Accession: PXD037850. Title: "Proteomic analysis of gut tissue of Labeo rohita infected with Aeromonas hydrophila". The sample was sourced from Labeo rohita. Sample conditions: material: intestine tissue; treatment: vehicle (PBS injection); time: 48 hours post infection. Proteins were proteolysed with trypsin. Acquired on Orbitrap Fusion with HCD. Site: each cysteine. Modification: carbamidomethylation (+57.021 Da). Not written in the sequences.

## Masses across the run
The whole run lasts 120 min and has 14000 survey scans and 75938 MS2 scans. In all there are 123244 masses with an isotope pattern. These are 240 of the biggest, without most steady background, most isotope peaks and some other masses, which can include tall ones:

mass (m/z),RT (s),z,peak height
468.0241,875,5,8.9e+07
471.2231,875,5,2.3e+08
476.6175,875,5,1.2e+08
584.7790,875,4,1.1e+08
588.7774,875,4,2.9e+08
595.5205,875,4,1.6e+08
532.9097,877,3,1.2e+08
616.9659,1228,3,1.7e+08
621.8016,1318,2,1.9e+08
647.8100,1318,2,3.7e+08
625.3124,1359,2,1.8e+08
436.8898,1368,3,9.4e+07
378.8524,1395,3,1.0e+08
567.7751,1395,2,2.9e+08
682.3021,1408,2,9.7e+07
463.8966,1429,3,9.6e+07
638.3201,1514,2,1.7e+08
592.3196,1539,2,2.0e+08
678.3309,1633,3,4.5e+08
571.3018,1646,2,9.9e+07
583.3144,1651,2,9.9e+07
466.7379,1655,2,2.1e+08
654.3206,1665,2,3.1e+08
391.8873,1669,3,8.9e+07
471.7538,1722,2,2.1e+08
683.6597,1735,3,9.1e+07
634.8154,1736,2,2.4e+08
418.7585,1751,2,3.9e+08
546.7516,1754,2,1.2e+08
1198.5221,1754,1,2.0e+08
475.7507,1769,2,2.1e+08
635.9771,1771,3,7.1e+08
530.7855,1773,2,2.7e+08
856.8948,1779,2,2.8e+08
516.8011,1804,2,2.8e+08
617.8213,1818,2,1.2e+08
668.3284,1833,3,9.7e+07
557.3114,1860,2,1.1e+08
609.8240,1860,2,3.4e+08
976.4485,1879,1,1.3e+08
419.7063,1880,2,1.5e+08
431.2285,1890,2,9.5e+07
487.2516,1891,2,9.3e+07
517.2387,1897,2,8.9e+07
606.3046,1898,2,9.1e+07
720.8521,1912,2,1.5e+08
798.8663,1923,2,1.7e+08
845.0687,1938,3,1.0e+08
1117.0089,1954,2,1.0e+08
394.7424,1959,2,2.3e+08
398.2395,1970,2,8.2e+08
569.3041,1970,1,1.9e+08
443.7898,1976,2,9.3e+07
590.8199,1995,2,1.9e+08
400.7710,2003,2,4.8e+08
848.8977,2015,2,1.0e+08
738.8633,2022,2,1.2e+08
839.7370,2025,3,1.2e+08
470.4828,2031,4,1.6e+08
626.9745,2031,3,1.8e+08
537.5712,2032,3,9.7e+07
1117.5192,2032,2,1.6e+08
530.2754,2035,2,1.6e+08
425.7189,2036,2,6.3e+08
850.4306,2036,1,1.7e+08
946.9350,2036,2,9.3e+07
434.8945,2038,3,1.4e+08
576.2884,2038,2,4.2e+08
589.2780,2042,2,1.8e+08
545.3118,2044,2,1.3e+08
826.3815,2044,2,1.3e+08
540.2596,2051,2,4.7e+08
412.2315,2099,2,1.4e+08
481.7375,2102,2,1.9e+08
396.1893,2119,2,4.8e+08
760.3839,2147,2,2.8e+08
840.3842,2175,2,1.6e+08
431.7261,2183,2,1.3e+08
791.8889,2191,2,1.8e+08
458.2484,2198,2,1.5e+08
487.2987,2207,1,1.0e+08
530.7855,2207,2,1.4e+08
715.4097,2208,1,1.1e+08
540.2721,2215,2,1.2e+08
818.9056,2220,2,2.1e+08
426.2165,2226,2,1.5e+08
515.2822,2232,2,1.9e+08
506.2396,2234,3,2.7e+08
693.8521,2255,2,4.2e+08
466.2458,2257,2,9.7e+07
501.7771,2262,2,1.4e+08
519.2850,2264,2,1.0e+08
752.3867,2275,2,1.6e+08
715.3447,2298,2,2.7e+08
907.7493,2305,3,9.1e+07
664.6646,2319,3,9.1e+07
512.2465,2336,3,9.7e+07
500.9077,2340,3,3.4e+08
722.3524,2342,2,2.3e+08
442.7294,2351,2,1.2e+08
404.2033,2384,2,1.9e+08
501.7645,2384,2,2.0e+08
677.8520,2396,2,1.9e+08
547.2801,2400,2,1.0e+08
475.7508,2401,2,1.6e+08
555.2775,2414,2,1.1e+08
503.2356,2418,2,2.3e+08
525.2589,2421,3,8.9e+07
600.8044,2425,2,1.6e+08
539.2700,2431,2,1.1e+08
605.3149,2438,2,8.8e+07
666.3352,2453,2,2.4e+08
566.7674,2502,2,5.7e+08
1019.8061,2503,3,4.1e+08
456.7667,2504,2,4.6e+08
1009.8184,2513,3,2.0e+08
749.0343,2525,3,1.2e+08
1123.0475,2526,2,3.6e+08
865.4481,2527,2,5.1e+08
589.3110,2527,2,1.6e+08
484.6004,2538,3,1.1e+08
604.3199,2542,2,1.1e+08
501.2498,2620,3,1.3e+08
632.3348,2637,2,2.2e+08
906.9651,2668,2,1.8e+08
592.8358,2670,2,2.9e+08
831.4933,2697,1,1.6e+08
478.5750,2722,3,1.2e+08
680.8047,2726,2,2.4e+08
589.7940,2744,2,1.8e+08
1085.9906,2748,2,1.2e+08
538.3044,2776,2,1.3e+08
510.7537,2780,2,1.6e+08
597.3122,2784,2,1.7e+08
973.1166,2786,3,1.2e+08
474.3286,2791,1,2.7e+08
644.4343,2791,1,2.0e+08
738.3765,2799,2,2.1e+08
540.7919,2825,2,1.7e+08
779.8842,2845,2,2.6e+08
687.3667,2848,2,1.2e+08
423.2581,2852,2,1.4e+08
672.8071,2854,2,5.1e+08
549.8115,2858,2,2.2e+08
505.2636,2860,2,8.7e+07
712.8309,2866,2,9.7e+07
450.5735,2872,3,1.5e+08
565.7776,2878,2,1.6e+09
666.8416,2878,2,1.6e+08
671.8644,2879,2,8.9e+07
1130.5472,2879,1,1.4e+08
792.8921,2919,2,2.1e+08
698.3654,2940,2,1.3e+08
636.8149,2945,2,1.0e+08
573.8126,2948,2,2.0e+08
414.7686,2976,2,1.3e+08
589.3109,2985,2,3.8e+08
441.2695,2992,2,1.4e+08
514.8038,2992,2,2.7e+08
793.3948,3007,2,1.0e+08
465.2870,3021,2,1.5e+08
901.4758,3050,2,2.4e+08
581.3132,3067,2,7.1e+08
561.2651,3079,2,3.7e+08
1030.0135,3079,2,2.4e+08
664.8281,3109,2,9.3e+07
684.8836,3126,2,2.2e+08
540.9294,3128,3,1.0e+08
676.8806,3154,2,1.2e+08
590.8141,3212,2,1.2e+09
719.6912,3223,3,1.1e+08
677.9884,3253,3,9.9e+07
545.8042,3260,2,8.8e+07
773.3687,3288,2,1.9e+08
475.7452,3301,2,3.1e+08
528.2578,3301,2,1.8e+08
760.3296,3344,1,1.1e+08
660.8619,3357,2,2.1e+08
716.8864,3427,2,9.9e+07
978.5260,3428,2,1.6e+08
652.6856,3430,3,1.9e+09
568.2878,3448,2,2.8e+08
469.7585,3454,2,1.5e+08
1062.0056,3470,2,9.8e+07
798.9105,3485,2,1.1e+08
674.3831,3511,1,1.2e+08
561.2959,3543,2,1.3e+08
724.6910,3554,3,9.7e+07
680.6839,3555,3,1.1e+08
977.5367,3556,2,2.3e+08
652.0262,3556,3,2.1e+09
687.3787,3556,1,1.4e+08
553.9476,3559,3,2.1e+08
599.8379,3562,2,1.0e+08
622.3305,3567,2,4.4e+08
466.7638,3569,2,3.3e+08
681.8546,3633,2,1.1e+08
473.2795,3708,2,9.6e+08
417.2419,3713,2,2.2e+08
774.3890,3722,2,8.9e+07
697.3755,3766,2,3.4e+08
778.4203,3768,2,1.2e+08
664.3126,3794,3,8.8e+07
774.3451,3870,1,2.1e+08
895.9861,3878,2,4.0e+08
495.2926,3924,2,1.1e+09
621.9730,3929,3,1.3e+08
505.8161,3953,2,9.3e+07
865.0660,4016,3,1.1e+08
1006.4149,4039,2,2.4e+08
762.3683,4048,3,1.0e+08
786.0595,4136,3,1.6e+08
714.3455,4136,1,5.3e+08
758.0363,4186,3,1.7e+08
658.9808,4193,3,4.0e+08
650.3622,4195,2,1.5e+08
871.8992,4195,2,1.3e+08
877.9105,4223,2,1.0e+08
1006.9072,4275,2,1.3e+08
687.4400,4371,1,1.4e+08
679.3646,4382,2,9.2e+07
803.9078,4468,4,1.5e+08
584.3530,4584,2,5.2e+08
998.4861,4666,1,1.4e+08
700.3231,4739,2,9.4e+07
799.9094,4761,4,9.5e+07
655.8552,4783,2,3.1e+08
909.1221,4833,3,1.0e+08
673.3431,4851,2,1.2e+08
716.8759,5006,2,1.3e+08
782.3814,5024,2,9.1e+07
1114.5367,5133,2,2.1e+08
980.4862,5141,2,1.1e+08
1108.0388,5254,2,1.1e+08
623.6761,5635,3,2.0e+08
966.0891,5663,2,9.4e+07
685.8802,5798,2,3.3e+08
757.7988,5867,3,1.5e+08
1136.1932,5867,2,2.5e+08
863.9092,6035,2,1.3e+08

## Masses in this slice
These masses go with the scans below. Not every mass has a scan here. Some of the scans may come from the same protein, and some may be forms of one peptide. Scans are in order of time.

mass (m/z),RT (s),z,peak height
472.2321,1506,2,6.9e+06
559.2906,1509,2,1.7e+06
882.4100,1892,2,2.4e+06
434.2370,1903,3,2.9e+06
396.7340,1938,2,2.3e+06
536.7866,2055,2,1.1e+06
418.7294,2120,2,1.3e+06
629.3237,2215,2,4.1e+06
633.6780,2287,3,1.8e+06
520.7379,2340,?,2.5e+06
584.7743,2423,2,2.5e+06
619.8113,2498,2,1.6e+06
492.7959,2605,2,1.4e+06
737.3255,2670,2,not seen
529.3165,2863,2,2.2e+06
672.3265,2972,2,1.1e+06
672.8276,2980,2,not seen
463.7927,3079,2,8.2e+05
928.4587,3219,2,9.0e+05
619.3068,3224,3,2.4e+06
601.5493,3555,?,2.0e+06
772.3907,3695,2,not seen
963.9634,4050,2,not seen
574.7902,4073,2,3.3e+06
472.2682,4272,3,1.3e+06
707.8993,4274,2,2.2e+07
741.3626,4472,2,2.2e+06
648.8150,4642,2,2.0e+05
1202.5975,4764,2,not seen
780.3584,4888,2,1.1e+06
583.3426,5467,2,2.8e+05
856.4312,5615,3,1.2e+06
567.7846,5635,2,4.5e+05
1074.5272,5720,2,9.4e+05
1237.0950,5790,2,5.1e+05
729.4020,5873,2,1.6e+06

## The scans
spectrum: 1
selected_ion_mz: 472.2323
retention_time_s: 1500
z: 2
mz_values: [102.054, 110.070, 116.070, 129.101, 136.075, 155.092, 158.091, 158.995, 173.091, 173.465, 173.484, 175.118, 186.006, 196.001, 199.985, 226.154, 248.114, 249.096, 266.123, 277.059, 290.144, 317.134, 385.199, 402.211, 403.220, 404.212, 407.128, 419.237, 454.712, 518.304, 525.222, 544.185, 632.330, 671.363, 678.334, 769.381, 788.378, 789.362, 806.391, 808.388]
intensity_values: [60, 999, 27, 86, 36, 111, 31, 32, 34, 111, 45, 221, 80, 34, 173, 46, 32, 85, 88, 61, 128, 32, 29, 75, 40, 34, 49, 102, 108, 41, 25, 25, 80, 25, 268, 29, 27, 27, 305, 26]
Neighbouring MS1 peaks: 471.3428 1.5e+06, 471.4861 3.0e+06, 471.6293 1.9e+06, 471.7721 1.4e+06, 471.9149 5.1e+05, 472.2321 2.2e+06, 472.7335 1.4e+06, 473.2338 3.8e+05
Proposed peptide: HQCVPFR
Confidence in the match: 99%
Ion assignments: imm(H) at 110.070 | y6 at 806.391 | y5 at 678.334 | y1 at 175.118 | y3 at 419.237 | b2 at 266.123 | b2-NH3 at 249.096 | y3-NH3 at 402.211 | y4 at 518.304 | b2-H2O at 248.114 | y1-NH3 at 158.091 | y6-NH3 at 789.362 | b4 at 525.222

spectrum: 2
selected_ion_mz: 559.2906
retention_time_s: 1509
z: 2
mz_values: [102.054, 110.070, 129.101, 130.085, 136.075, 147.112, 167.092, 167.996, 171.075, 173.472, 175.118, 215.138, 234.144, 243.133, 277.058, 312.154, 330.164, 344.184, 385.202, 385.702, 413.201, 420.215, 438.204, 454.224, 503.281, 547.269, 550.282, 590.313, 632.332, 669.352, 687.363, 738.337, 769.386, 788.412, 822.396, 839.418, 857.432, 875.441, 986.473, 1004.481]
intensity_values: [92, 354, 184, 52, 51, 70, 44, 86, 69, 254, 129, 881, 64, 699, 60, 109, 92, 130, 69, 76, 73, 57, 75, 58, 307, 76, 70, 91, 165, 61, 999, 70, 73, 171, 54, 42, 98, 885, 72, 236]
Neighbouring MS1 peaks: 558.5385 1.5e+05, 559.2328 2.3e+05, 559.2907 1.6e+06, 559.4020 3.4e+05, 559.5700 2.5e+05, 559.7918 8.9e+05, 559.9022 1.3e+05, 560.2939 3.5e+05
Proposed peptide: IESTPSPTASK
Confidence in the match: 99%
Ion assignments: y7 at 687.363 | y9 at 875.441 | a2 at 215.138 | b2 at 243.133 | y5 at 503.281 | y10 at 1004.481 | y1-H2O at 129.101 | y8 at 788.412 | y7²⁺ at 344.184 | b3-H2O at 312.154 | y9-H2O at 857.432 | b3 at 330.164 | imm(E) at 102.054 | y6 at 590.313 | y8-H2O²⁺ at 385.702 | b4-H2O at 413.201 | y10-H2O at 986.473 | precursor-H2O²⁺ at 550.282 | y1 at 147.112 | y2 at 234.144 | y7-H2O at 669.352 | int(PSPTA) at 454.224 | y1-NH3 at 130.085

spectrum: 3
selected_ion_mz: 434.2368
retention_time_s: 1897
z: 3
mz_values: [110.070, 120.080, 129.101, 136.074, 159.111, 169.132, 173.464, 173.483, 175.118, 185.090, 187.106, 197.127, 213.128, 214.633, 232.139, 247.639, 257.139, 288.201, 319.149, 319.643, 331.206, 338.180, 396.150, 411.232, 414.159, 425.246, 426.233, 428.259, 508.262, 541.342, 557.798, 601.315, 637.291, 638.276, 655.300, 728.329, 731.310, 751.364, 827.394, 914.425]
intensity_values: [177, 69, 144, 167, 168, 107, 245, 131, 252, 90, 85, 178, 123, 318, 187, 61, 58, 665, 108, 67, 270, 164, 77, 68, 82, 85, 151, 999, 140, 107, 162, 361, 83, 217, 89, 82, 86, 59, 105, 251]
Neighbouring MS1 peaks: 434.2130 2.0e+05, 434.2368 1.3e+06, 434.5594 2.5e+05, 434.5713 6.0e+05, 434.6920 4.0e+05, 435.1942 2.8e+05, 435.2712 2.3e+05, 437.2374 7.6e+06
Proposed peptide: VSVNSASRPDLR
Confidence in the match: 90%
Ion assignments: y2 at 288.201 | y11²⁺ at 601.315 | y1 at 175.118 | a2 at 159.111 | y10²⁺ at 557.798 | y9²⁺ at 508.262 | b2 at 187.106

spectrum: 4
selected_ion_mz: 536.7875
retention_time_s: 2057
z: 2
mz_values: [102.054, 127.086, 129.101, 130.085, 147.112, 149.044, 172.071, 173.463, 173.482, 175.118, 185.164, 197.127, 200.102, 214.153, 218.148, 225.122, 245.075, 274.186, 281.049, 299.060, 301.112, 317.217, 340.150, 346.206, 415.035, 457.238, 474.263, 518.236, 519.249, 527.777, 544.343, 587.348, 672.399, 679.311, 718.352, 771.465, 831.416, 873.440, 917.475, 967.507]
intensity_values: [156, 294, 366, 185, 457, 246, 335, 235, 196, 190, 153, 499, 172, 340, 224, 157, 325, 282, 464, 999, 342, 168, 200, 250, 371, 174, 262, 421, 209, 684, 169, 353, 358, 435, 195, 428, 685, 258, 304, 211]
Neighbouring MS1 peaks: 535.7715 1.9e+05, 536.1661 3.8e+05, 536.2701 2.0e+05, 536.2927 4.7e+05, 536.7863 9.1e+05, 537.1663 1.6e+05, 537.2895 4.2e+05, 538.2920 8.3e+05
Proposed peptide: QLDELQQAK
Confidence in the match: 99%
Ion assignments: y7 at 831.416 | precursor-H2O²⁺ at 527.777 | y1 at 147.112 | y1-H2O at 129.101 | y5 at 587.348 | a2 at 214.153 | y4 at 474.263 | y3 at 346.206 | y2 at 218.148 | b3-NH3 at 340.150 | y1-NH3 at 130.085 | y4-NH3 at 457.238 | b2-NH3 at 225.122 | imm(E) at 102.054

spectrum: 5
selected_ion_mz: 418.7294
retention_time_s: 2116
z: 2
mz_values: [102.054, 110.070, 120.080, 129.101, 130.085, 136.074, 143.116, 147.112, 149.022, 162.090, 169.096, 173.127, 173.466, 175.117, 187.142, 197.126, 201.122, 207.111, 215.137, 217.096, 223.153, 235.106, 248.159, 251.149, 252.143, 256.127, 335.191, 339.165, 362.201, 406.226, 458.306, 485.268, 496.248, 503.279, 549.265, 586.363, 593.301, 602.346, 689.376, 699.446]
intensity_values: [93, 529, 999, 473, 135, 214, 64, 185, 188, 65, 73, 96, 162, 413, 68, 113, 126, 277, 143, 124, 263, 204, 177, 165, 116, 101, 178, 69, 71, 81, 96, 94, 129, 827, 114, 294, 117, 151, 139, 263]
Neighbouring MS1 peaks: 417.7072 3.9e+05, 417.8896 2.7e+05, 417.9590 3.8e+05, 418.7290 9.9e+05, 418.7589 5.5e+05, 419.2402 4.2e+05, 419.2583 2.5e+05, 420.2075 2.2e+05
Proposed peptide: FSVPASTK
Confidence in the match: 99%
Ion assignments: imm(F) at 120.080 | y5 at 503.279 | y1-H2O at 129.101 | a2 at 207.111 | b2 at 235.106 | y1 at 147.112 | y3 at 335.191 | y2 at 248.159 | y6 at 602.346 | y7 at 689.376 | y1-NH3 at 130.085 | b2-H2O at 217.096 | y5²⁺ at 252.143 | int(VP) at 197.126 | int(PAS) at 256.127 | y5-H2O at 485.268 | y4 at 406.226 | int(PA) at 169.096

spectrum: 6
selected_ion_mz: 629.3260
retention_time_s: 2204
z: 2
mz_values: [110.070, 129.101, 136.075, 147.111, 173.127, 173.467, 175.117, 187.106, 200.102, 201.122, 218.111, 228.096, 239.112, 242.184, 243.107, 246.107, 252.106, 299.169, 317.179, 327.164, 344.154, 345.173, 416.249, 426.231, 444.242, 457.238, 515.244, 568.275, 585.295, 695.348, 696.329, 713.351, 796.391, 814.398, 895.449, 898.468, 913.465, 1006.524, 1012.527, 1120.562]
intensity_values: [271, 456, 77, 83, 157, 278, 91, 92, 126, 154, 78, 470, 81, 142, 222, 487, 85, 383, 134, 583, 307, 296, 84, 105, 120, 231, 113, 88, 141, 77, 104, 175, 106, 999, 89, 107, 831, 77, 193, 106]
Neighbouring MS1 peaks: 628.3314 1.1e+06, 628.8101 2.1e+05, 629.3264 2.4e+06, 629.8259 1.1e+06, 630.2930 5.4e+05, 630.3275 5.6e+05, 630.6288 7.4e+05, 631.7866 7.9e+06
Proposed peptide: SGTVVTQQITHS
Confidence in the match: 99%
Ion assignments: y7 at 814.398 | y8 at 913.465 | b4-H2O at 327.164 | b3 at 246.107 | b3-H2O at 228.096 | y3 at 344.154 | b4 at 345.173 | imm(H) at 110.070 | y4 at 457.238 | y2 at 243.107 | y9 at 1012.527 | y6 at 713.351 | int(TV-CO) at 173.127 | int(TV) at 201.122 | y5 at 585.295 | a4 at 317.179 | b5 at 444.242 | y7-H2O at 796.391 | b5-H2O at 426.231 | y6-NH3 at 696.329 | y8-H2O at 895.449 | a5 at 416.249 | int(TH) at 239.112 | a3 at 218.111 | y6-H2O at 695.348

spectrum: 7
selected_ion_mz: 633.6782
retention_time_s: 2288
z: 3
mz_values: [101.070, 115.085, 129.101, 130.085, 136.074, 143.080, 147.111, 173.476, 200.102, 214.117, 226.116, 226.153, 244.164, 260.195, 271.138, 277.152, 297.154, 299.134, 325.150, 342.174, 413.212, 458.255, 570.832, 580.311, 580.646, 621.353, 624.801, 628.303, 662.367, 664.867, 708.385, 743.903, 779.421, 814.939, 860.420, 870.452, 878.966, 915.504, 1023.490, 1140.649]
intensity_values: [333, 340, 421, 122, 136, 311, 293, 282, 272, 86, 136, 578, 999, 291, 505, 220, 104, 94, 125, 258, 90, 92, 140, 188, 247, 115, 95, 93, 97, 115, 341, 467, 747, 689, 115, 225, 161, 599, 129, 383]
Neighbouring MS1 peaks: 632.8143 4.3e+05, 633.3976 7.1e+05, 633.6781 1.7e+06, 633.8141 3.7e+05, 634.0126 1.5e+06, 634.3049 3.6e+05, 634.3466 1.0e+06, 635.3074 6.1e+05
Proposed peptide: AAQAAASSTPKPGVSSVEIK
Confidence in the match: 99%
Ion assignments: y16²⁺ at 779.421 | y17²⁺ at 814.939 | y9 at 915.504 | int(PK) at 226.153 | b3 at 271.138 | y15²⁺ at 743.903 | y1-H2O at 129.101 | y11 at 1140.649 | y14²⁺ at 708.385 | a2 at 115.085 | imm(Q) at 101.070 | b2 at 143.080 | y1 at 147.111 | y2 at 260.195 | int(AQ) at 200.102 | b4 at 342.174 | y18-NH3²⁺ at 870.452 | y18²⁺ at 878.966 | y11²⁺ at 570.832 | b4-NH3 at 325.150 | y1-NH3 at 130.085 | y12²⁺ at 621.353 | y13²⁺ at 664.867 | y6 at 662.367 | y9²⁺ at 458.255 | b5 at 413.212 | int(AAA) at 214.117

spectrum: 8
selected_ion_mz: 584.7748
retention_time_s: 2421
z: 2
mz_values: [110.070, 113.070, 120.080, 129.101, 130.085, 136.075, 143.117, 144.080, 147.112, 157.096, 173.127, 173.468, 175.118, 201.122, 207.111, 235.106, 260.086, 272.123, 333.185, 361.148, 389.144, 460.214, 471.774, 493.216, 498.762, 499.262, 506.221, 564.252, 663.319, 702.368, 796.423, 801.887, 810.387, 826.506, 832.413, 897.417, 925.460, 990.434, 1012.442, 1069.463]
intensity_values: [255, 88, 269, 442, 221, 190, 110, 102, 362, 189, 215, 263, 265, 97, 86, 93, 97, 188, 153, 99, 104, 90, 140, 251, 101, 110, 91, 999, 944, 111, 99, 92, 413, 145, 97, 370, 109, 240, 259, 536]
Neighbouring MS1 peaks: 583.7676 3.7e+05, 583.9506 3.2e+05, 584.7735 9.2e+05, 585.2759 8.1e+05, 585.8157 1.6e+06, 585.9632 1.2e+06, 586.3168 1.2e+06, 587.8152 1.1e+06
Proposed peptide: VGDSFVACGTR
Confidence in the match: 99%
Ion assignments: y5 at 564.252 | y6 at 663.319 | y10 at 1069.463 | a2 at 129.101 | y7 at 810.387 | y8 at 897.417 | imm(F) at 120.080 | y1 at 175.118 | y9 at 1012.442 | y4 at 493.216 | b2 at 157.096 | b3 at 272.123 | y3 at 333.185 | int(GDS) at 260.086 | int(SF) at 235.106 | b5 at 506.221 | int(SF-CO) at 207.111

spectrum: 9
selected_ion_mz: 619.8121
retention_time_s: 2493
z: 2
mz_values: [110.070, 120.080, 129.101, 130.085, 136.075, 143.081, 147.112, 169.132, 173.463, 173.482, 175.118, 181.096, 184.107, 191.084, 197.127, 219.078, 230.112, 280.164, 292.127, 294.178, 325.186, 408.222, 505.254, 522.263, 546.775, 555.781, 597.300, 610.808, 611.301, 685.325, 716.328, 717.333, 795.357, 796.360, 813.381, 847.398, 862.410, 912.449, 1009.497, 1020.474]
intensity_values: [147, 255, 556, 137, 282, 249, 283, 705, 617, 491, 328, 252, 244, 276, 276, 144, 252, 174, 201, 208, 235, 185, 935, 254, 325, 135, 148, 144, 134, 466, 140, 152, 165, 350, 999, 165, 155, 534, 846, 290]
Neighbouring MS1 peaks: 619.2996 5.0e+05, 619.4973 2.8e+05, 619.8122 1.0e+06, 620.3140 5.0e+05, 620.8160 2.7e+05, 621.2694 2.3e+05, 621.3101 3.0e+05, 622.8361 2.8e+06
Proposed peptide: AGTPVQYNNFK
Confidence in the match: 99%
Ion assignments: y6 at 813.381 | y8²⁺ at 505.254 | y8 at 1009.497 | int(PV-CO) at 169.132 | y1-H2O at 129.101 | y7 at 912.449 | y5 at 685.325 | y6-NH3 at 796.360 | y9-H2O²⁺ at 546.775 | y1 at 147.112 | imm(Y) at 136.075 | int(PV) at 197.127 | imm(F) at 120.080 | y4 at 522.263 | b3 at 230.112 | int(PVQ) at 325.186 | y2 at 294.178 | int(QY) at 292.127 | y3 at 408.222 | precursor-H2O²⁺ at 610.808 | int(PVQYNN) at 716.328 | y1-NH3 at 130.085 | y9²⁺ at 555.781

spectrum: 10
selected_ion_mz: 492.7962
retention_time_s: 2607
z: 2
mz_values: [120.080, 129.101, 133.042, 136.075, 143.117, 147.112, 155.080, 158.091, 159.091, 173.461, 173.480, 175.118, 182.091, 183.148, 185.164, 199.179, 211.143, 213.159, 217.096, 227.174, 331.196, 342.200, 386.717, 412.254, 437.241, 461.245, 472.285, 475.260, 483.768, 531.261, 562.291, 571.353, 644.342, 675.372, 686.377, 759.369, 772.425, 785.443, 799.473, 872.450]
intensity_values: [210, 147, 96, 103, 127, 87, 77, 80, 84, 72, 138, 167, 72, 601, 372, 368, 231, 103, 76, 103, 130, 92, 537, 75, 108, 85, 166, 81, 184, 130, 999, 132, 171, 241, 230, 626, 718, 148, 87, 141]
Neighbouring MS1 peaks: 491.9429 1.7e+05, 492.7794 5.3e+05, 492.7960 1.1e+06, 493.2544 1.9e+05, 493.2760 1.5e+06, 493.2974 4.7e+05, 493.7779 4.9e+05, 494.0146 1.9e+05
Proposed peptide: IVPISVSNR
Confidence in the match: 99%
Ion assignments: y5 at 562.291 | y7 at 772.425 | y7²⁺ at 386.717 | a2 at 185.164 | y6 at 675.372 | y1 at 175.118 | b2 at 213.159 | y4 at 475.260 | y1-NH3 at 158.091
Likely co-fragmented peptide: LLDLQNNR [z=2] - b2 at 227.174 | b3 at 342.200 | y4 at 531.261 | y5 at 644.342 | y6 at 759.369 | y7 at 872.450

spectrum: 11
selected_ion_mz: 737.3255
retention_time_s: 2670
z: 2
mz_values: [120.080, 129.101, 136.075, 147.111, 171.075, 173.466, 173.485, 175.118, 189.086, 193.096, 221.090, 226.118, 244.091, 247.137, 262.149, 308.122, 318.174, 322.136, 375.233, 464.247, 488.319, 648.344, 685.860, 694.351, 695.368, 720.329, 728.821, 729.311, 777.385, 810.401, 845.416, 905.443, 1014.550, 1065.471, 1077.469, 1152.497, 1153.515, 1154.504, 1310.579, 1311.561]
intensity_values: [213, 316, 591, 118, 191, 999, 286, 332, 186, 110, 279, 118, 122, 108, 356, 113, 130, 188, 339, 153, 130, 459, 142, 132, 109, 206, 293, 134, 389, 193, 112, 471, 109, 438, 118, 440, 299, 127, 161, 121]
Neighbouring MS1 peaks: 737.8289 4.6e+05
Proposed peptide: YGTSCQECILSR
Confidence in the match: 99%
Ion assignments: imm(Y) at 136.075 | y7 at 905.443 | y5 at 648.344 | y9 at 1152.497 | y8 at 1065.471 | y6 at 777.385 | y2 at 262.149 | y3 at 375.233 | y1 at 175.118 | b2 at 221.090 | int(TS-H2O) at 171.075 | b3 at 322.136 | int(TS) at 189.086 | y11 at 1310.579 | y4 at 488.319 | a2 at 193.096

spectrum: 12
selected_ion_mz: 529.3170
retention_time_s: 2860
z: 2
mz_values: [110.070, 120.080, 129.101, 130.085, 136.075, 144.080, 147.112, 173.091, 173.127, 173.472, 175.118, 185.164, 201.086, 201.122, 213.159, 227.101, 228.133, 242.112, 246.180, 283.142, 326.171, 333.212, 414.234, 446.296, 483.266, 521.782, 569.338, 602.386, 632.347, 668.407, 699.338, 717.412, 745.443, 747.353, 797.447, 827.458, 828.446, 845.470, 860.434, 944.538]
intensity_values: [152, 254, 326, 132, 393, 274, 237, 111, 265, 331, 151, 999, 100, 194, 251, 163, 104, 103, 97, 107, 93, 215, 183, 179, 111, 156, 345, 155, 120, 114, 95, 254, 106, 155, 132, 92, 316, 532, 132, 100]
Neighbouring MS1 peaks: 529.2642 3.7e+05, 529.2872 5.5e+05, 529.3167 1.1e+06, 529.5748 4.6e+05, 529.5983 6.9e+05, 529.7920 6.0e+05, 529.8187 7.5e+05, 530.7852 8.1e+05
Proposed peptide: LVQDGVISVK
Confidence in the match: 99%
Ion assignments: a2 at 185.164 | y8 at 845.470 | y1-H2O at 129.101 | y8-NH3 at 828.446 | int(IS-CO) at 173.127 | y7 at 717.412 | b2 at 213.159 | y1 at 147.112 | y3 at 333.212 | int(IS) at 201.122 | y8-H2O²⁺ at 414.234 | y4 at 446.296 | y6 at 602.386 | y1-NH3 at 130.085 | int(VQ) at 228.133 | y9 at 944.538 | y2 at 246.180 | y8-H2O at 827.458

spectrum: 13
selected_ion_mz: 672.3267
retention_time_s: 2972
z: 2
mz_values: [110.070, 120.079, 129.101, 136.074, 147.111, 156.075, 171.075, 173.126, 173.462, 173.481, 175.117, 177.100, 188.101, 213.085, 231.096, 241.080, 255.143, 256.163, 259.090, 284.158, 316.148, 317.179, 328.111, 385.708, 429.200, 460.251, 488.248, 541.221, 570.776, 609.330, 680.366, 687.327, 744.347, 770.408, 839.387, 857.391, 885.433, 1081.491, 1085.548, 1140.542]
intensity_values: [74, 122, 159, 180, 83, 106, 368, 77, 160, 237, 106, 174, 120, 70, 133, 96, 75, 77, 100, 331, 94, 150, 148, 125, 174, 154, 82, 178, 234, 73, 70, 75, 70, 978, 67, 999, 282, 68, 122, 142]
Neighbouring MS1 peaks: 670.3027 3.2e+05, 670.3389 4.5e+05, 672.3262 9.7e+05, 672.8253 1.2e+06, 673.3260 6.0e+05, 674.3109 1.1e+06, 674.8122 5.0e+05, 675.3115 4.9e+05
Proposed peptide: EESLDPEQQLR
Confidence in the match: 90%
Ion assignments: y6 at 770.408 | y7 at 885.433 | b3-H2O at 328.111 | a2 at 231.096 | y6²⁺ at 385.708 | y9 at 1085.548 | y1 at 175.117 | b2 at 259.090 | b2-H2O at 241.080 | int(SLD) at 316.148

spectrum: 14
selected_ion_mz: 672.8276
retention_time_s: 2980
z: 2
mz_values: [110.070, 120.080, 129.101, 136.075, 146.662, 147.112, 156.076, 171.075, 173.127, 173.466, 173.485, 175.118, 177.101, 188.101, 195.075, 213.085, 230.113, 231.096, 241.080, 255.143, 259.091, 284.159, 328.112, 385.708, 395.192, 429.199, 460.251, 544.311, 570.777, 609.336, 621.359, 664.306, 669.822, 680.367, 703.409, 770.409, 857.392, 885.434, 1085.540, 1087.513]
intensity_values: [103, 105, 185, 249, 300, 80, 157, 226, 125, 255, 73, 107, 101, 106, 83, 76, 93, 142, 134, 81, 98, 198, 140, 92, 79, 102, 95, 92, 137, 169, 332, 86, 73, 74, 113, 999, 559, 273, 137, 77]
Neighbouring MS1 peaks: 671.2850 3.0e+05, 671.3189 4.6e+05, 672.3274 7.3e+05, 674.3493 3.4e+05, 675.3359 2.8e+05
Proposed peptide: EESLDPEQQLR picked at isotope +1
Confidence in the match: 99%
Ion assignments: y6 at 770.409 | y7 at 885.434 | a2 at 231.096 | b3-H2O at 328.112 | y9 at 1085.540 | b2-H2O at 241.080 | y1 at 175.118 | b2 at 259.091 | y4 at 544.311 | y6²⁺ at 385.708

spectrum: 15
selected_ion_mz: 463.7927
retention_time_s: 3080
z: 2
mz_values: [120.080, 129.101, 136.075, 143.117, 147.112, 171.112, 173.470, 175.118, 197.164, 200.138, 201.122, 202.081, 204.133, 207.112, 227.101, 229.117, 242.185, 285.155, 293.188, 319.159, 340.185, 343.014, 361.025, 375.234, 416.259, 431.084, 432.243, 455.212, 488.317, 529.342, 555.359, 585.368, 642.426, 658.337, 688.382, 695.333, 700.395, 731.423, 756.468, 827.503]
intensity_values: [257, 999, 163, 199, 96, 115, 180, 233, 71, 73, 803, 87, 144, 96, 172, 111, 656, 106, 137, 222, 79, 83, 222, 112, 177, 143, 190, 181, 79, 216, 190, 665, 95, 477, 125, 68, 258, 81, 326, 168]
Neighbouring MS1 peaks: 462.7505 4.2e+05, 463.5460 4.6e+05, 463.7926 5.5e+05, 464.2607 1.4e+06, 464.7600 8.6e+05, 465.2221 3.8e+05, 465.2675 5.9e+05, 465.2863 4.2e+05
Proposed peptide: VANLLLQR
Confidence in the match: 95%
Ion assignments: y6 at 756.468 | y1 at 175.118 | y4 at 529.342 | a2 at 143.117 | y3 at 416.259 | y7 at 827.503 | b2 at 171.112 | b3 at 285.155 | y5 at 642.426
Likely co-fragmented peptide: DIDPIVTR [z=2] - b2 at 229.117 | y3 at 375.234 | y4 at 488.317 | y5 at 585.368 | y6 at 700.395

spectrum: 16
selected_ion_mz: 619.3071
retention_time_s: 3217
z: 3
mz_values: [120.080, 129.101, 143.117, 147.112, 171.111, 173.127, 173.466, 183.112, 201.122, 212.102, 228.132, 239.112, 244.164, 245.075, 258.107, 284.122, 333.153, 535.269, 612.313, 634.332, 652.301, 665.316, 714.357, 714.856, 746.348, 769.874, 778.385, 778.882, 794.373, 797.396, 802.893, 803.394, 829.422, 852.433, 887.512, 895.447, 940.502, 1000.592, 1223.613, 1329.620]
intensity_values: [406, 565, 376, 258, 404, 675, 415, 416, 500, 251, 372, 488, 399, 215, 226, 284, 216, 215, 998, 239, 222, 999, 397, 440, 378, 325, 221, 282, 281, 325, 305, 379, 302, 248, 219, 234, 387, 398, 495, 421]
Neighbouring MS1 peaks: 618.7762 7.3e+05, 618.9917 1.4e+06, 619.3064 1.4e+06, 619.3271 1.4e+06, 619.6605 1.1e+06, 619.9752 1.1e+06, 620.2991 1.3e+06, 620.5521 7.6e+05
Proposed peptide: VAEGAVPNEHGTWLYGR
Confidence in the match: 90%
Ion assignments: y11²⁺ at 665.316 | y12²⁺ at 714.856 | y11 at 1329.620 | b2 at 171.111 | a2 at 143.117 | int(GAV) at 228.132 | y14-H2O²⁺ at 769.874 | y14²⁺ at 778.882 | y7 at 852.433 | int(AEG) at 258.107 | y6-NH3 at 778.385

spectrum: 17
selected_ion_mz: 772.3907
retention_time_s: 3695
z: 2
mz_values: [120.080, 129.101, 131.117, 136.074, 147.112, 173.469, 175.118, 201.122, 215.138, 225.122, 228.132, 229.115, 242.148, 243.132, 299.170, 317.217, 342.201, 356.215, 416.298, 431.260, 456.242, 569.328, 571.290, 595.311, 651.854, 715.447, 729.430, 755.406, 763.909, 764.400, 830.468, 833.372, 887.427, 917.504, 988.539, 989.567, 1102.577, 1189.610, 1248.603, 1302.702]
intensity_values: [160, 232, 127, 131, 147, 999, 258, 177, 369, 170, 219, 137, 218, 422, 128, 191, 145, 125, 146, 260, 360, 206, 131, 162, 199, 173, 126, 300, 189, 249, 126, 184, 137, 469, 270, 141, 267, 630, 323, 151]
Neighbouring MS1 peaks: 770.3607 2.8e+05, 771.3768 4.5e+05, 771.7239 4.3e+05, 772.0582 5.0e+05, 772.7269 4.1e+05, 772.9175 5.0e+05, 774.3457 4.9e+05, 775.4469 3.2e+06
Proposed peptide: unknown

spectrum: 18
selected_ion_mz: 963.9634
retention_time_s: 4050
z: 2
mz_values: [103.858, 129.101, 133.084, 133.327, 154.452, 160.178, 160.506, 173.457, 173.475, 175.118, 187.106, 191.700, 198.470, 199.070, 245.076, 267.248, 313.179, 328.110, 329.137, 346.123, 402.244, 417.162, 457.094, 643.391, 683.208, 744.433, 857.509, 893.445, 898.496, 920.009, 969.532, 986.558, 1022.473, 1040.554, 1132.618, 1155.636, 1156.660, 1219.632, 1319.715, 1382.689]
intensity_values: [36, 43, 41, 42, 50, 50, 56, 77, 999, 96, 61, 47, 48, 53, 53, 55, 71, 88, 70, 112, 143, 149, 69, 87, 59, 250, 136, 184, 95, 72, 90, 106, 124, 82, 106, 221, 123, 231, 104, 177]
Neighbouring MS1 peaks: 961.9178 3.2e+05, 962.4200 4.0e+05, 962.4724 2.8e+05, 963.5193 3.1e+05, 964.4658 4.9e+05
Proposed peptide: DTEAQYSM[+15.9949]QLTQLQVR
Confidence in the match: 99%
Ion assignments: y6 at 744.433 | y10 at 1219.632 | y10-CH4SO at 1155.636 | y11 at 1382.689 | b4 at 417.162 | y3 at 402.244 | y7 at 857.509 | b3 at 346.123 | y9 at 1132.618 | y1 at 175.118 | b3-H2O at 328.110 | y5 at 643.391 | b2-H2O at 199.070

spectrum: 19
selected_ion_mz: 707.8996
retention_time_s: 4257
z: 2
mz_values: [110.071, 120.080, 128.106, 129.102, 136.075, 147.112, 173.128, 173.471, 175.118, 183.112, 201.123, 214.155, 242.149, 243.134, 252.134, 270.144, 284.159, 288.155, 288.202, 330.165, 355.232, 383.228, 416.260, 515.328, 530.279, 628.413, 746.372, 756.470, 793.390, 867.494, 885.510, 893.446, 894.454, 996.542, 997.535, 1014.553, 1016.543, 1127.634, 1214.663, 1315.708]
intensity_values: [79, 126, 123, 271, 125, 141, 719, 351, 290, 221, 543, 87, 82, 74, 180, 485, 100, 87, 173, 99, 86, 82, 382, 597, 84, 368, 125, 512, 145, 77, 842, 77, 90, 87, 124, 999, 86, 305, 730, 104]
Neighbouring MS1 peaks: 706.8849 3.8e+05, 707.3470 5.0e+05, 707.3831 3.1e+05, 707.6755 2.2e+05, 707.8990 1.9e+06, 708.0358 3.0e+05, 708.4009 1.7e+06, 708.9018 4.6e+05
Proposed peptide: VTSLEEQIVQLR
Confidence in the match: 99%
Ion assignments: y8 at 1014.553 | y7 at 885.510 | y10 at 1214.663 | a2 at 173.128 | y4 at 515.328 | b2 at 201.123 | y6 at 756.470 | b3-H2O at 270.144 | y3 at 416.260 | y5 at 628.413 | y9 at 1127.634 | y1 at 175.118 | b2-H2O at 183.112 | y2 at 288.202 | y8-NH3 at 997.535 | y11 at 1315.708 | int(SLE) at 330.165 | b3 at 288.155 | y8-H2O at 996.542 | int(QI-CO) at 214.155 | b5 at 530.279 | b4-H2O at 383.228 | int(QI) at 242.149 | y7-H2O at 867.494 | int(LE) at 243.134

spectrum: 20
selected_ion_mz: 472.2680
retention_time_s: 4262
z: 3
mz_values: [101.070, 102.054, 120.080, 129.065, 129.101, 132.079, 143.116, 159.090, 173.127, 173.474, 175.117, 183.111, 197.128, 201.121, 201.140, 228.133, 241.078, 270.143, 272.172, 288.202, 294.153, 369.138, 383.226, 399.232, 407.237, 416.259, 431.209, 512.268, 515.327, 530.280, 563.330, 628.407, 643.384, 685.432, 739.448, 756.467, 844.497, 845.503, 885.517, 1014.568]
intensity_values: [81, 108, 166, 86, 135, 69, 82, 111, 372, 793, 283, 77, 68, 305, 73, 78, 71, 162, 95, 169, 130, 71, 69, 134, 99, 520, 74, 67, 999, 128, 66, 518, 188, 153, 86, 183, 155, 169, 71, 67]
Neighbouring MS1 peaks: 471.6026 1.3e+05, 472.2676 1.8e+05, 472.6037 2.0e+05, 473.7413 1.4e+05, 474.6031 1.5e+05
Same neutral mass as scan 19, at another charge and at about the same time. The peaks in common include scan 19's y1, y2, y3, y4, y5, y6, y7 and y8.
Proposed peptide: VTSLEEQIVQLR
Confidence in the match: 99%
Ion assignments: y4 at 515.327 | y3 at 416.259 | y5 at 628.407 | a2 at 173.127 | b2 at 201.121 | y1 at 175.117 | y6 at 756.467 | y2 at 288.202 | b3-H2O at 270.143 | y3-NH3 at 399.232 | b5 at 530.280 | imm(E) at 102.054 | y6-NH3 at 739.448 | imm(Q) at 101.070 | int(VQ) at 228.133 | b2-H2O at 183.111 | int(TSLE) at 431.209 | y7 at 885.517 | b4-H2O at 383.226 | y8 at 1014.568 | b5-H2O at 512.268

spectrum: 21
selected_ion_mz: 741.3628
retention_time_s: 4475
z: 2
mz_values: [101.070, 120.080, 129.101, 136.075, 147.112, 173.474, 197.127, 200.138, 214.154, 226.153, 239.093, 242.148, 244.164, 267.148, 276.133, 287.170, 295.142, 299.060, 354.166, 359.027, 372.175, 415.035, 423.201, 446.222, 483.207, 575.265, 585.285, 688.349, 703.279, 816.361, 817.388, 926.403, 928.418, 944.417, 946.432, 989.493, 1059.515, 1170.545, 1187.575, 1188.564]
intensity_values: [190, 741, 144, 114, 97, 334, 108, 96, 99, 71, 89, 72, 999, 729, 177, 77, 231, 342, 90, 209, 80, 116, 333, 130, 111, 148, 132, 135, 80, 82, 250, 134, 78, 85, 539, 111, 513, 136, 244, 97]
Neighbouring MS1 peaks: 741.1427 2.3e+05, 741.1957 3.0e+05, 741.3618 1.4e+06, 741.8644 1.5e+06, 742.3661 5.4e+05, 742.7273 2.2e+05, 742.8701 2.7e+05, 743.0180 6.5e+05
Proposed peptide: FFQIEELESDPK
Confidence in the match: 99%
Ion assignments: y2 at 244.164 | imm(F) at 120.080 | a2 at 267.148 | y8 at 946.432 | y9 at 1059.515 | b3 at 423.201 | y7 at 817.388 | y10 at 1187.575 | b2 at 295.142 | imm(Q) at 101.070 | int(FQ) at 276.133 | y5 at 575.265 | y1-H2O at 129.101 | y10-NH3 at 1170.545 | y6 at 688.349 | y10-H2O²⁺ at 585.285 | y4 at 446.222 | int(QI-CO) at 214.154 | y1 at 147.112 | int(IEE-H2O) at 354.166 | int(IEE) at 372.175 | y8-H2O at 928.418 | int(QI) at 242.148 | y2-H2O at 226.153

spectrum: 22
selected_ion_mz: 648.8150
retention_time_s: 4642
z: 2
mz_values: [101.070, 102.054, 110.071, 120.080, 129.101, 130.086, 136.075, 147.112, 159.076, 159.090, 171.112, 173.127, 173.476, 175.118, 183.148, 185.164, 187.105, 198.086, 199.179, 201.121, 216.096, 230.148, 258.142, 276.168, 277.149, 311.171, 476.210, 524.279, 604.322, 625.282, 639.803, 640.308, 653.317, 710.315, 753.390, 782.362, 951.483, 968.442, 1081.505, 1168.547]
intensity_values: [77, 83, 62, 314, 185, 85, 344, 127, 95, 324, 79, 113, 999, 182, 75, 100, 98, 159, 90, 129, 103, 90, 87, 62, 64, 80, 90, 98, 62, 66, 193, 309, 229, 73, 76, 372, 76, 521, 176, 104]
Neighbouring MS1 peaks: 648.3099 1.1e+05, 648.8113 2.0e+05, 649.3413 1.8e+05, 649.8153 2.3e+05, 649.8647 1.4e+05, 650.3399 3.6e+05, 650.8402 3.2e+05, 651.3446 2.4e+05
Proposed peptide: QSIWEEFTTR
Confidence in the match: 99%
Ion assignments: y7 at 968.442 | y6 at 782.362 | imm(W) at 159.090 | imm(F) at 120.080 | y5 at 653.317 | precursor-H2O²⁺ at 639.803 | y1 at 175.118 | b2-H2O at 198.086 | int(SI) at 201.121 | int(SI-CO) at 173.127 | y9 at 1168.547 | b2 at 216.096 | y4 at 524.279 | y7-NH3²⁺ at 476.210 | imm(E) at 102.054 | b3-H2O at 311.171 | a1 at 101.070 | y2 at 276.168

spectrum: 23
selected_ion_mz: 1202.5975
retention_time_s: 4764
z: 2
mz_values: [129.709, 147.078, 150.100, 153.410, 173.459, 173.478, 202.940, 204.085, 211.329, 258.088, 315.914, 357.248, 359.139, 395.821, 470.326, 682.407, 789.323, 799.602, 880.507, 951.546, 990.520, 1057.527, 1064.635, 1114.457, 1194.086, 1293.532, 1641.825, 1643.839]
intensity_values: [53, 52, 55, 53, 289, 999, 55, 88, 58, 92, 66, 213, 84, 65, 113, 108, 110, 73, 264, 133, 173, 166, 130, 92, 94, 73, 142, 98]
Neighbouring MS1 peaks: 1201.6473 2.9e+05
Proposed peptide: QYPCTISGSSCVLAPTPDLPLK
Confidence in the match: 90%
Ion assignments: y8 at 880.507 | y3 at 357.248 | y16 at 1641.825 | y9 at 951.546 | y10 at 1064.635 | y4 at 470.326 | y6 at 682.407 | precursor-NH3²⁺ at 1194.086 | int(PCT) at 359.139

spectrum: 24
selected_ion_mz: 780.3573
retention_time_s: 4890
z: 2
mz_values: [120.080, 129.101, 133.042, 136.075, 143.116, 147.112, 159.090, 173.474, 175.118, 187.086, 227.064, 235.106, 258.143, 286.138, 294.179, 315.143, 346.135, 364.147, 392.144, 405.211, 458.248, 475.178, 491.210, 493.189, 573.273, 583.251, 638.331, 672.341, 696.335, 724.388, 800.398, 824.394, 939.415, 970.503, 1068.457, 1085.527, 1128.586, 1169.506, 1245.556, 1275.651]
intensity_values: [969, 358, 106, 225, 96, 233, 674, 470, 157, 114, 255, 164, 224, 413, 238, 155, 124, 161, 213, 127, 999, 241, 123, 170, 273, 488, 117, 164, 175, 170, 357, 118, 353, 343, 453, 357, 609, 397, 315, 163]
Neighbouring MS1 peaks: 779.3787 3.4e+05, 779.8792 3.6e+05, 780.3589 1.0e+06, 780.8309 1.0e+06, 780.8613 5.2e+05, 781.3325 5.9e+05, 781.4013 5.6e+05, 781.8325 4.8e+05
Proposed peptide: AGWCDGLQVDPWR
Confidence in the match: 99%
Ion assignments: y3 at 458.248 | imm(W) at 159.090 | int(DGL) at 286.138 | y6 at 800.398 | y9 at 1085.527 | y8 at 970.503 | y10 at 1245.556 | y4 at 573.273 | y5 at 672.341 | y1 at 175.118 | b3 at 315.143 | imm(C(cam)) at 133.042

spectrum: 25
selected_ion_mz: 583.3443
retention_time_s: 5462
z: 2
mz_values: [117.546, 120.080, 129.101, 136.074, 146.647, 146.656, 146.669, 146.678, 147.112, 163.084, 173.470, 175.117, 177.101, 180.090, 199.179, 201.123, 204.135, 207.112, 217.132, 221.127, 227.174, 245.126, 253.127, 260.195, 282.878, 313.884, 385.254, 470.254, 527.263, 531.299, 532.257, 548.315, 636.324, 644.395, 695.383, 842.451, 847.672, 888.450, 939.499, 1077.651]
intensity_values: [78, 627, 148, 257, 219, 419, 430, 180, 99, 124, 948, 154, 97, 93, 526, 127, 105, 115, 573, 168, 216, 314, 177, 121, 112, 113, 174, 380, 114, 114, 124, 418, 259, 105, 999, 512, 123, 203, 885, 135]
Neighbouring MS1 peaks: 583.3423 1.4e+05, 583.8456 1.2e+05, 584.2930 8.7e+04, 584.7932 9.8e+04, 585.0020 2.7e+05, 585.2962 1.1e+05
Proposed peptide: ILPFFYPIR
Confidence in the match: 99%
Ion assignments: y5 at 695.383 | y7 at 939.499 | imm(F) at 120.080 | int(PF-CO) at 217.132 | a2 at 199.179 | y6 at 842.451 | y4 at 548.315 | y7²⁺ at 470.254 | int(PF) at 245.126 | imm(Y) at 136.074 | b2 at 227.174 | y3 at 385.254 | y1 at 175.117

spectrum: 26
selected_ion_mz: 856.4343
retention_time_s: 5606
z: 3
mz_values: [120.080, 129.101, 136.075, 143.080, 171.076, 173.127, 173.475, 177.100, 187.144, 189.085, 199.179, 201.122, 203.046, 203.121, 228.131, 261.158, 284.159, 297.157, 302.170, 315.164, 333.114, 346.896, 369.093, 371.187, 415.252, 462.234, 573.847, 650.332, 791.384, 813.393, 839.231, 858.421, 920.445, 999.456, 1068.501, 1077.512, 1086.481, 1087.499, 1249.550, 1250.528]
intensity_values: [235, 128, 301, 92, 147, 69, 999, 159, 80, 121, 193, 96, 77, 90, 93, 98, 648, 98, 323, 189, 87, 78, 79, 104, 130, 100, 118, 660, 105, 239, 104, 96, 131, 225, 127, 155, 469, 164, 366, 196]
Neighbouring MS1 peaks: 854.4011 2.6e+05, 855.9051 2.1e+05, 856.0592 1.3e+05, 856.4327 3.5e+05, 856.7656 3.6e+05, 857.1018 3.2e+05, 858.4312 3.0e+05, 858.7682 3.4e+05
Proposed peptide: STLINSLFLTDLYSGEYPGPSHR
Confidence in the match: 90%
Ion assignments: y6 at 650.332 | b3-H2O at 284.159 | y10 at 1086.481 | y11 at 1249.550 | b3 at 302.170 | imm(Y) at 136.075 | y7 at 813.393 | imm(F) at 120.080 | y9 at 999.456 | int(INS) at 315.164 | b2-H2O at 171.076 | b4 at 415.252 | y19-NH3²⁺ at 1068.501 | b2 at 189.085 | int(NSLF) at 462.234 | int(LF) at 261.158 | int(SL) at 201.122 | int(IN) at 228.131 | int(SL-CO) at 173.127

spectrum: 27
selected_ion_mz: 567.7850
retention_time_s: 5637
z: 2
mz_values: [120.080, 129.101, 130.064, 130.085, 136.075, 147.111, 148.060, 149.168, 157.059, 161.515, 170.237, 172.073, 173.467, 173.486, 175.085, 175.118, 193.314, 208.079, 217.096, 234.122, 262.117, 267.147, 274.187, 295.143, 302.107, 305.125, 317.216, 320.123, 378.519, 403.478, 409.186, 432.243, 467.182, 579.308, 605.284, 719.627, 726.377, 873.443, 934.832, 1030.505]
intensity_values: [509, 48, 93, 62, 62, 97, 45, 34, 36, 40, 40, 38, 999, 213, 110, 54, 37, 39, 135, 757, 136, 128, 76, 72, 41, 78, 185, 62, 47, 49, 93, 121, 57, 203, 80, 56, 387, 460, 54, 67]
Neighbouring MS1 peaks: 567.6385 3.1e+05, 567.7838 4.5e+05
Proposed peptide: NFFFFDGLK
Confidence in the match: 99%
Ion assignments: a2 at 234.122 | imm(F) at 120.080 | y7 at 873.443 | y6 at 726.377 | y5 at 579.308 | y3 at 317.216 | b2 at 262.117 | int(FF-CO) at 267.147 | y4 at 432.243 | y1 at 147.111 | b3 at 409.186 | int(FF) at 295.143 | int(FDG) at 320.123 | y1-NH3 at 130.085 | y1-H2O at 129.101

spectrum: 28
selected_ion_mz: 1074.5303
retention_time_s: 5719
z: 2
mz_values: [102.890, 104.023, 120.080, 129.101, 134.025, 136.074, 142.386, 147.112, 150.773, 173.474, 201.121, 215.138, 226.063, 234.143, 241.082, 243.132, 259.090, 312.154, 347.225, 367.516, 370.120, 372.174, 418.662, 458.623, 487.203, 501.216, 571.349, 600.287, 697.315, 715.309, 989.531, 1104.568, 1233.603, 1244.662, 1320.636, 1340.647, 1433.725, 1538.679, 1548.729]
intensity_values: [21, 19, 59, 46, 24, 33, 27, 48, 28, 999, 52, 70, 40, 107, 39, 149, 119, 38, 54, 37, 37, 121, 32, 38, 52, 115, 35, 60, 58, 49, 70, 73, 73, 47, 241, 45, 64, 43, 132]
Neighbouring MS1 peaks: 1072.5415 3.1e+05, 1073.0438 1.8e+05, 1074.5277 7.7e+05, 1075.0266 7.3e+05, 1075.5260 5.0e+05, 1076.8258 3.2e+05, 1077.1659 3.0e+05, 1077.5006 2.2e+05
Proposed peptide: IEEEVDLSEDSALEELLSK
Confidence in the match: 99%
Ion assignments: y12 at 1320.636 | b2 at 243.132 | b3 at 372.174 | b4 at 501.216 | y2 at 234.143 | y10 at 1104.568 | y11 at 1233.603 | a2 at 215.138 | y13 at 1433.725 | b5 at 600.287 | y3 at 347.225 | int(EEEV) at 487.203 | b6 at 715.309 | y1 at 147.112 | y1-H2O at 129.101

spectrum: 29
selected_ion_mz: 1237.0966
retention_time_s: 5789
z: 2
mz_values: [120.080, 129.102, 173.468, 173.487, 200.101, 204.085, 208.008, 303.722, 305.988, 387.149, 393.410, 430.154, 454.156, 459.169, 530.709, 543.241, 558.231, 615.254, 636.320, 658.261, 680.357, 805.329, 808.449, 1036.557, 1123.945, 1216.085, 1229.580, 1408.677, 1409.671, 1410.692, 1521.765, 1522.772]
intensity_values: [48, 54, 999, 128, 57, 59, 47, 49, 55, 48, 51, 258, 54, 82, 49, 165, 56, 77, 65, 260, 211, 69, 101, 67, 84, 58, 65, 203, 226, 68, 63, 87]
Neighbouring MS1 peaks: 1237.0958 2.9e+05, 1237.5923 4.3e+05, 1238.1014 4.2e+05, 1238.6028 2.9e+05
Proposed peptide: [+43.0058]-GVDDLDFFIGDEAIDKPTYATK
Confidence in the match: 40%
Ion assignments: b6 at 658.261 | b4 at 430.154 | y13+i at 1409.671 | y6 at 680.357 | y13 at 1408.677 | b5 at 543.241 | y7 at 808.449 | y14+i at 1522.772 | int(DDLD) at 459.169 | b7 at 805.329 | y9 at 1036.557 | y14 at 1521.765 | b2 at 200.101 | y1-H2O at 129.102 | imm(F) at 120.080

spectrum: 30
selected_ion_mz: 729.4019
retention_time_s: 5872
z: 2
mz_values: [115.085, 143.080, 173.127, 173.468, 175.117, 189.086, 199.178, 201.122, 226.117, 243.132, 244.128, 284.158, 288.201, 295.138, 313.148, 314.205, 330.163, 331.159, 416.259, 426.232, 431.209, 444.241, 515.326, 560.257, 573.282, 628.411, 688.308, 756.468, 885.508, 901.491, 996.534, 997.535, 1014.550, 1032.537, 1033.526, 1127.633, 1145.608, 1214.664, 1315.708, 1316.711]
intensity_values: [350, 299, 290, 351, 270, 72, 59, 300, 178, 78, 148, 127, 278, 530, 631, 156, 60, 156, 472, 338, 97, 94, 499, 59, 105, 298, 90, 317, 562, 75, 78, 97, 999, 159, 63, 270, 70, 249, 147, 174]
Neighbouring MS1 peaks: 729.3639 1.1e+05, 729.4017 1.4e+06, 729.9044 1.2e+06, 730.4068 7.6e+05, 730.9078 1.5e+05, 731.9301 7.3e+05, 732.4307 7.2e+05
Relative to scan 19, the neutral mass is about 43.00 Da heavier. Shared peaks include that scan's y4, y5, y6, y7, y8, y9, y10 and y11. Shifted by that mass: that scan's b2 to 244.128, b3 to 331.159, b5 to 573.282.
Proposed peptide: [+43.0058]-VTSLEEQIVQLR
Confidence in the match: 90%
Ion assignments: y8 at 1014.550 | b3-H2O at 313.148 | y7 at 885.508 | y4 at 515.326 | y3 at 416.259 | a1 at 115.085 | b4-H2O at 426.232 | y6 at 756.468 | int(SL) at 201.122 | b1 at 143.080 | y5 at 628.411 | int(SL-CO) at 173.127 | y2 at 288.201 | y1 at 175.117 | y9 at 1127.633 | y10 at 1214.664 | b2-H2O at 226.117 | y11+i at 1316.711 | b3 at 331.159 | b2 at 244.128 | y11 at 1315.708 | b5 at 573.282 | int(TSLE) at 431.209 | y8-H2O+i at 997.535 | b4 at 444.241 | int(LE) at 243.132 | y8-H2O at 996.534 | int(TS) at 189.086 | int(SLE) at 330.163

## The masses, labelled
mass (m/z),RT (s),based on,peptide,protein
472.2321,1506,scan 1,HQCVPFR,Large ribosomal subunit protein uL22 (A0A498N8N2)
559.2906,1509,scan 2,IESTPSPTASK,Synemin (A0ABQ8LSD2)
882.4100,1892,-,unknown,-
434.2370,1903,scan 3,VSVNSASRPDLR,Synemin (A0ABQ8LSD2)
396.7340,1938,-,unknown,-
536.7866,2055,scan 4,QLDELQQAK,Lambda-crystallin-like protein (A0A498MAL2)
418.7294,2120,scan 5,FSVPASTK,Septin-7 (A0A498NRJ2)
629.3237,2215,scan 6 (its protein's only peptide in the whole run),SGTVVTQQITHS,Cornifelin (A0ABQ8MJU9) (rests on one peptide)
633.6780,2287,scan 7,AAQAAASSTPKPGVSSVEIK,Synemin (A0ABQ8LSD2)
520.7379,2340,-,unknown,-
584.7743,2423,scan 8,VGDSFVACGTR,Semaphorin-1A (A0A498NDH6)
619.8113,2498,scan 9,AGTPVQYNNFK,Semaphorin-1A (A0A498NDH6)
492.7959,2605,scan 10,IVPISVSNR,Synemin (A0ABQ8LSD2)
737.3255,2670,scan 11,YGTSCQECILSR,Semaphorin-1A (A0A498NDH6)
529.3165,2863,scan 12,LVQDGVISVK,Lambda-crystallin-like protein (A0A498MAL2)
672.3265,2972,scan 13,EESLDPEQQLR,Synemin (A0ABQ8LSD2)
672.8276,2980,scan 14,EESLDPEQQLR picked at isotope +1,Synemin (A0ABQ8LSD2)
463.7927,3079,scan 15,VANLLLQR,DNA repair protein SWI5 homolog (A0A498LJM8)
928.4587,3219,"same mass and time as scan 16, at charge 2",VAEGAVPNEHGTWLYGR,Septin-7 (A0A498NRJ2)
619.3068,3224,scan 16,VAEGAVPNEHGTWLYGR,Septin-7 (A0A498NRJ2)
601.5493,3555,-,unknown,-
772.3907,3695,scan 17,unknown,-
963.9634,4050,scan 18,DTEAQYSM[+15.9949]QLTQLQVR,Type I cytoskeletal 50 kDa-like protein (A0A498MVR9)
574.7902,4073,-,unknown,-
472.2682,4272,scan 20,VTSLEEQIVQLR,Type I cytoskeletal 50 kDa-like protein (A0A498MVR9)
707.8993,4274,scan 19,VTSLEEQIVQLR,Type I cytoskeletal 50 kDa-like protein (A0A498MVR9)
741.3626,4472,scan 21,FFQIEELESDPK,Synemin (A0ABQ8LSD2)
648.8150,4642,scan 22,QSIWEEFTTR,DNA repair protein SWI5 homolog (A0A498LJM8)
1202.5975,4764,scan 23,QYPCTISGSSCVLAPTPDLPLK,Semaphorin-1A (A0A498NDH6)
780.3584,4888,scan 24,AGWCDGLQVDPWR,Septin-7 (A0A498NRJ2)
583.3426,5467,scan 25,ILPFFYPIR,DNA repair protein SWI5 homolog (A0A498LJM8)
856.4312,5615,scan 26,STLINSLFLTDLYSGEYPGPSHR,Septin-7 (A0A498NRJ2)
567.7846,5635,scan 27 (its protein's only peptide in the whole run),NFFFFDGLK,SUMO-activating enzyme subunit 1 (A0A498LLJ9) (rests on one peptide)
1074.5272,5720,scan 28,IEEEVDLSEDSALEELLSK,Synemin (A0ABQ8LSD2)
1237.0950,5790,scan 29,[+43.0058]-GVDDLDFFIGDEAIDKPTYATK (only a guess),"Actin-related 3 (A0A498P3D0), if the peptide is right"
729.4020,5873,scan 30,[+43.0058]-VTSLEEQIVQLR,Type I cytoskeletal 50 kDa-like protein (A0A498MVR9)

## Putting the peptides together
- Scans 2, 3, 7, 10, 13, 14, 21 and 28: 7 peptides of Synemin (H4Q32_013842, A0ABQ8LSD2). These scans cover residues 10-21, 56-64, 81-100, 129-139, 275-293, 398-409 and 604-614 of its 818 residues.
- Scans 4 and 12: 2 peptides of Lambda-crystallin-like protein (ROHU_007838, A0A498MAL2). These scans cover residues 30-38 and 187-196 of its 279 residues.
- Scans 5, 16, 24 and 26: 4 peptides of Septin-7 (ROHU_004078, A0A498NRJ2). These scans cover residues 43-65, 831-838 and 891-920 of its 965 residues.
- Scans 8, 9, 11 and 23: 4 peptides of Semaphorin-1A (ROHU_004940, A0A498NDH6). These scans cover residues 107-117, 268-278, 464-475 and 561-582 of its 633 residues.
- Scans 15, 22 and 25: 3 peptides of DNA repair protein SWI5 homolog (ROHU_032222, A0A498LJM8). These scans cover residues 331-338, 529-538 and 573-581 of its 807 residues.
- Scans 18, 19, 20 and 30: 2 peptides of Type I cytoskeletal 50 kDa-like protein (ROHU_022149, A0A498MVR9). These scans cover residues 402-429 of its 466 residues.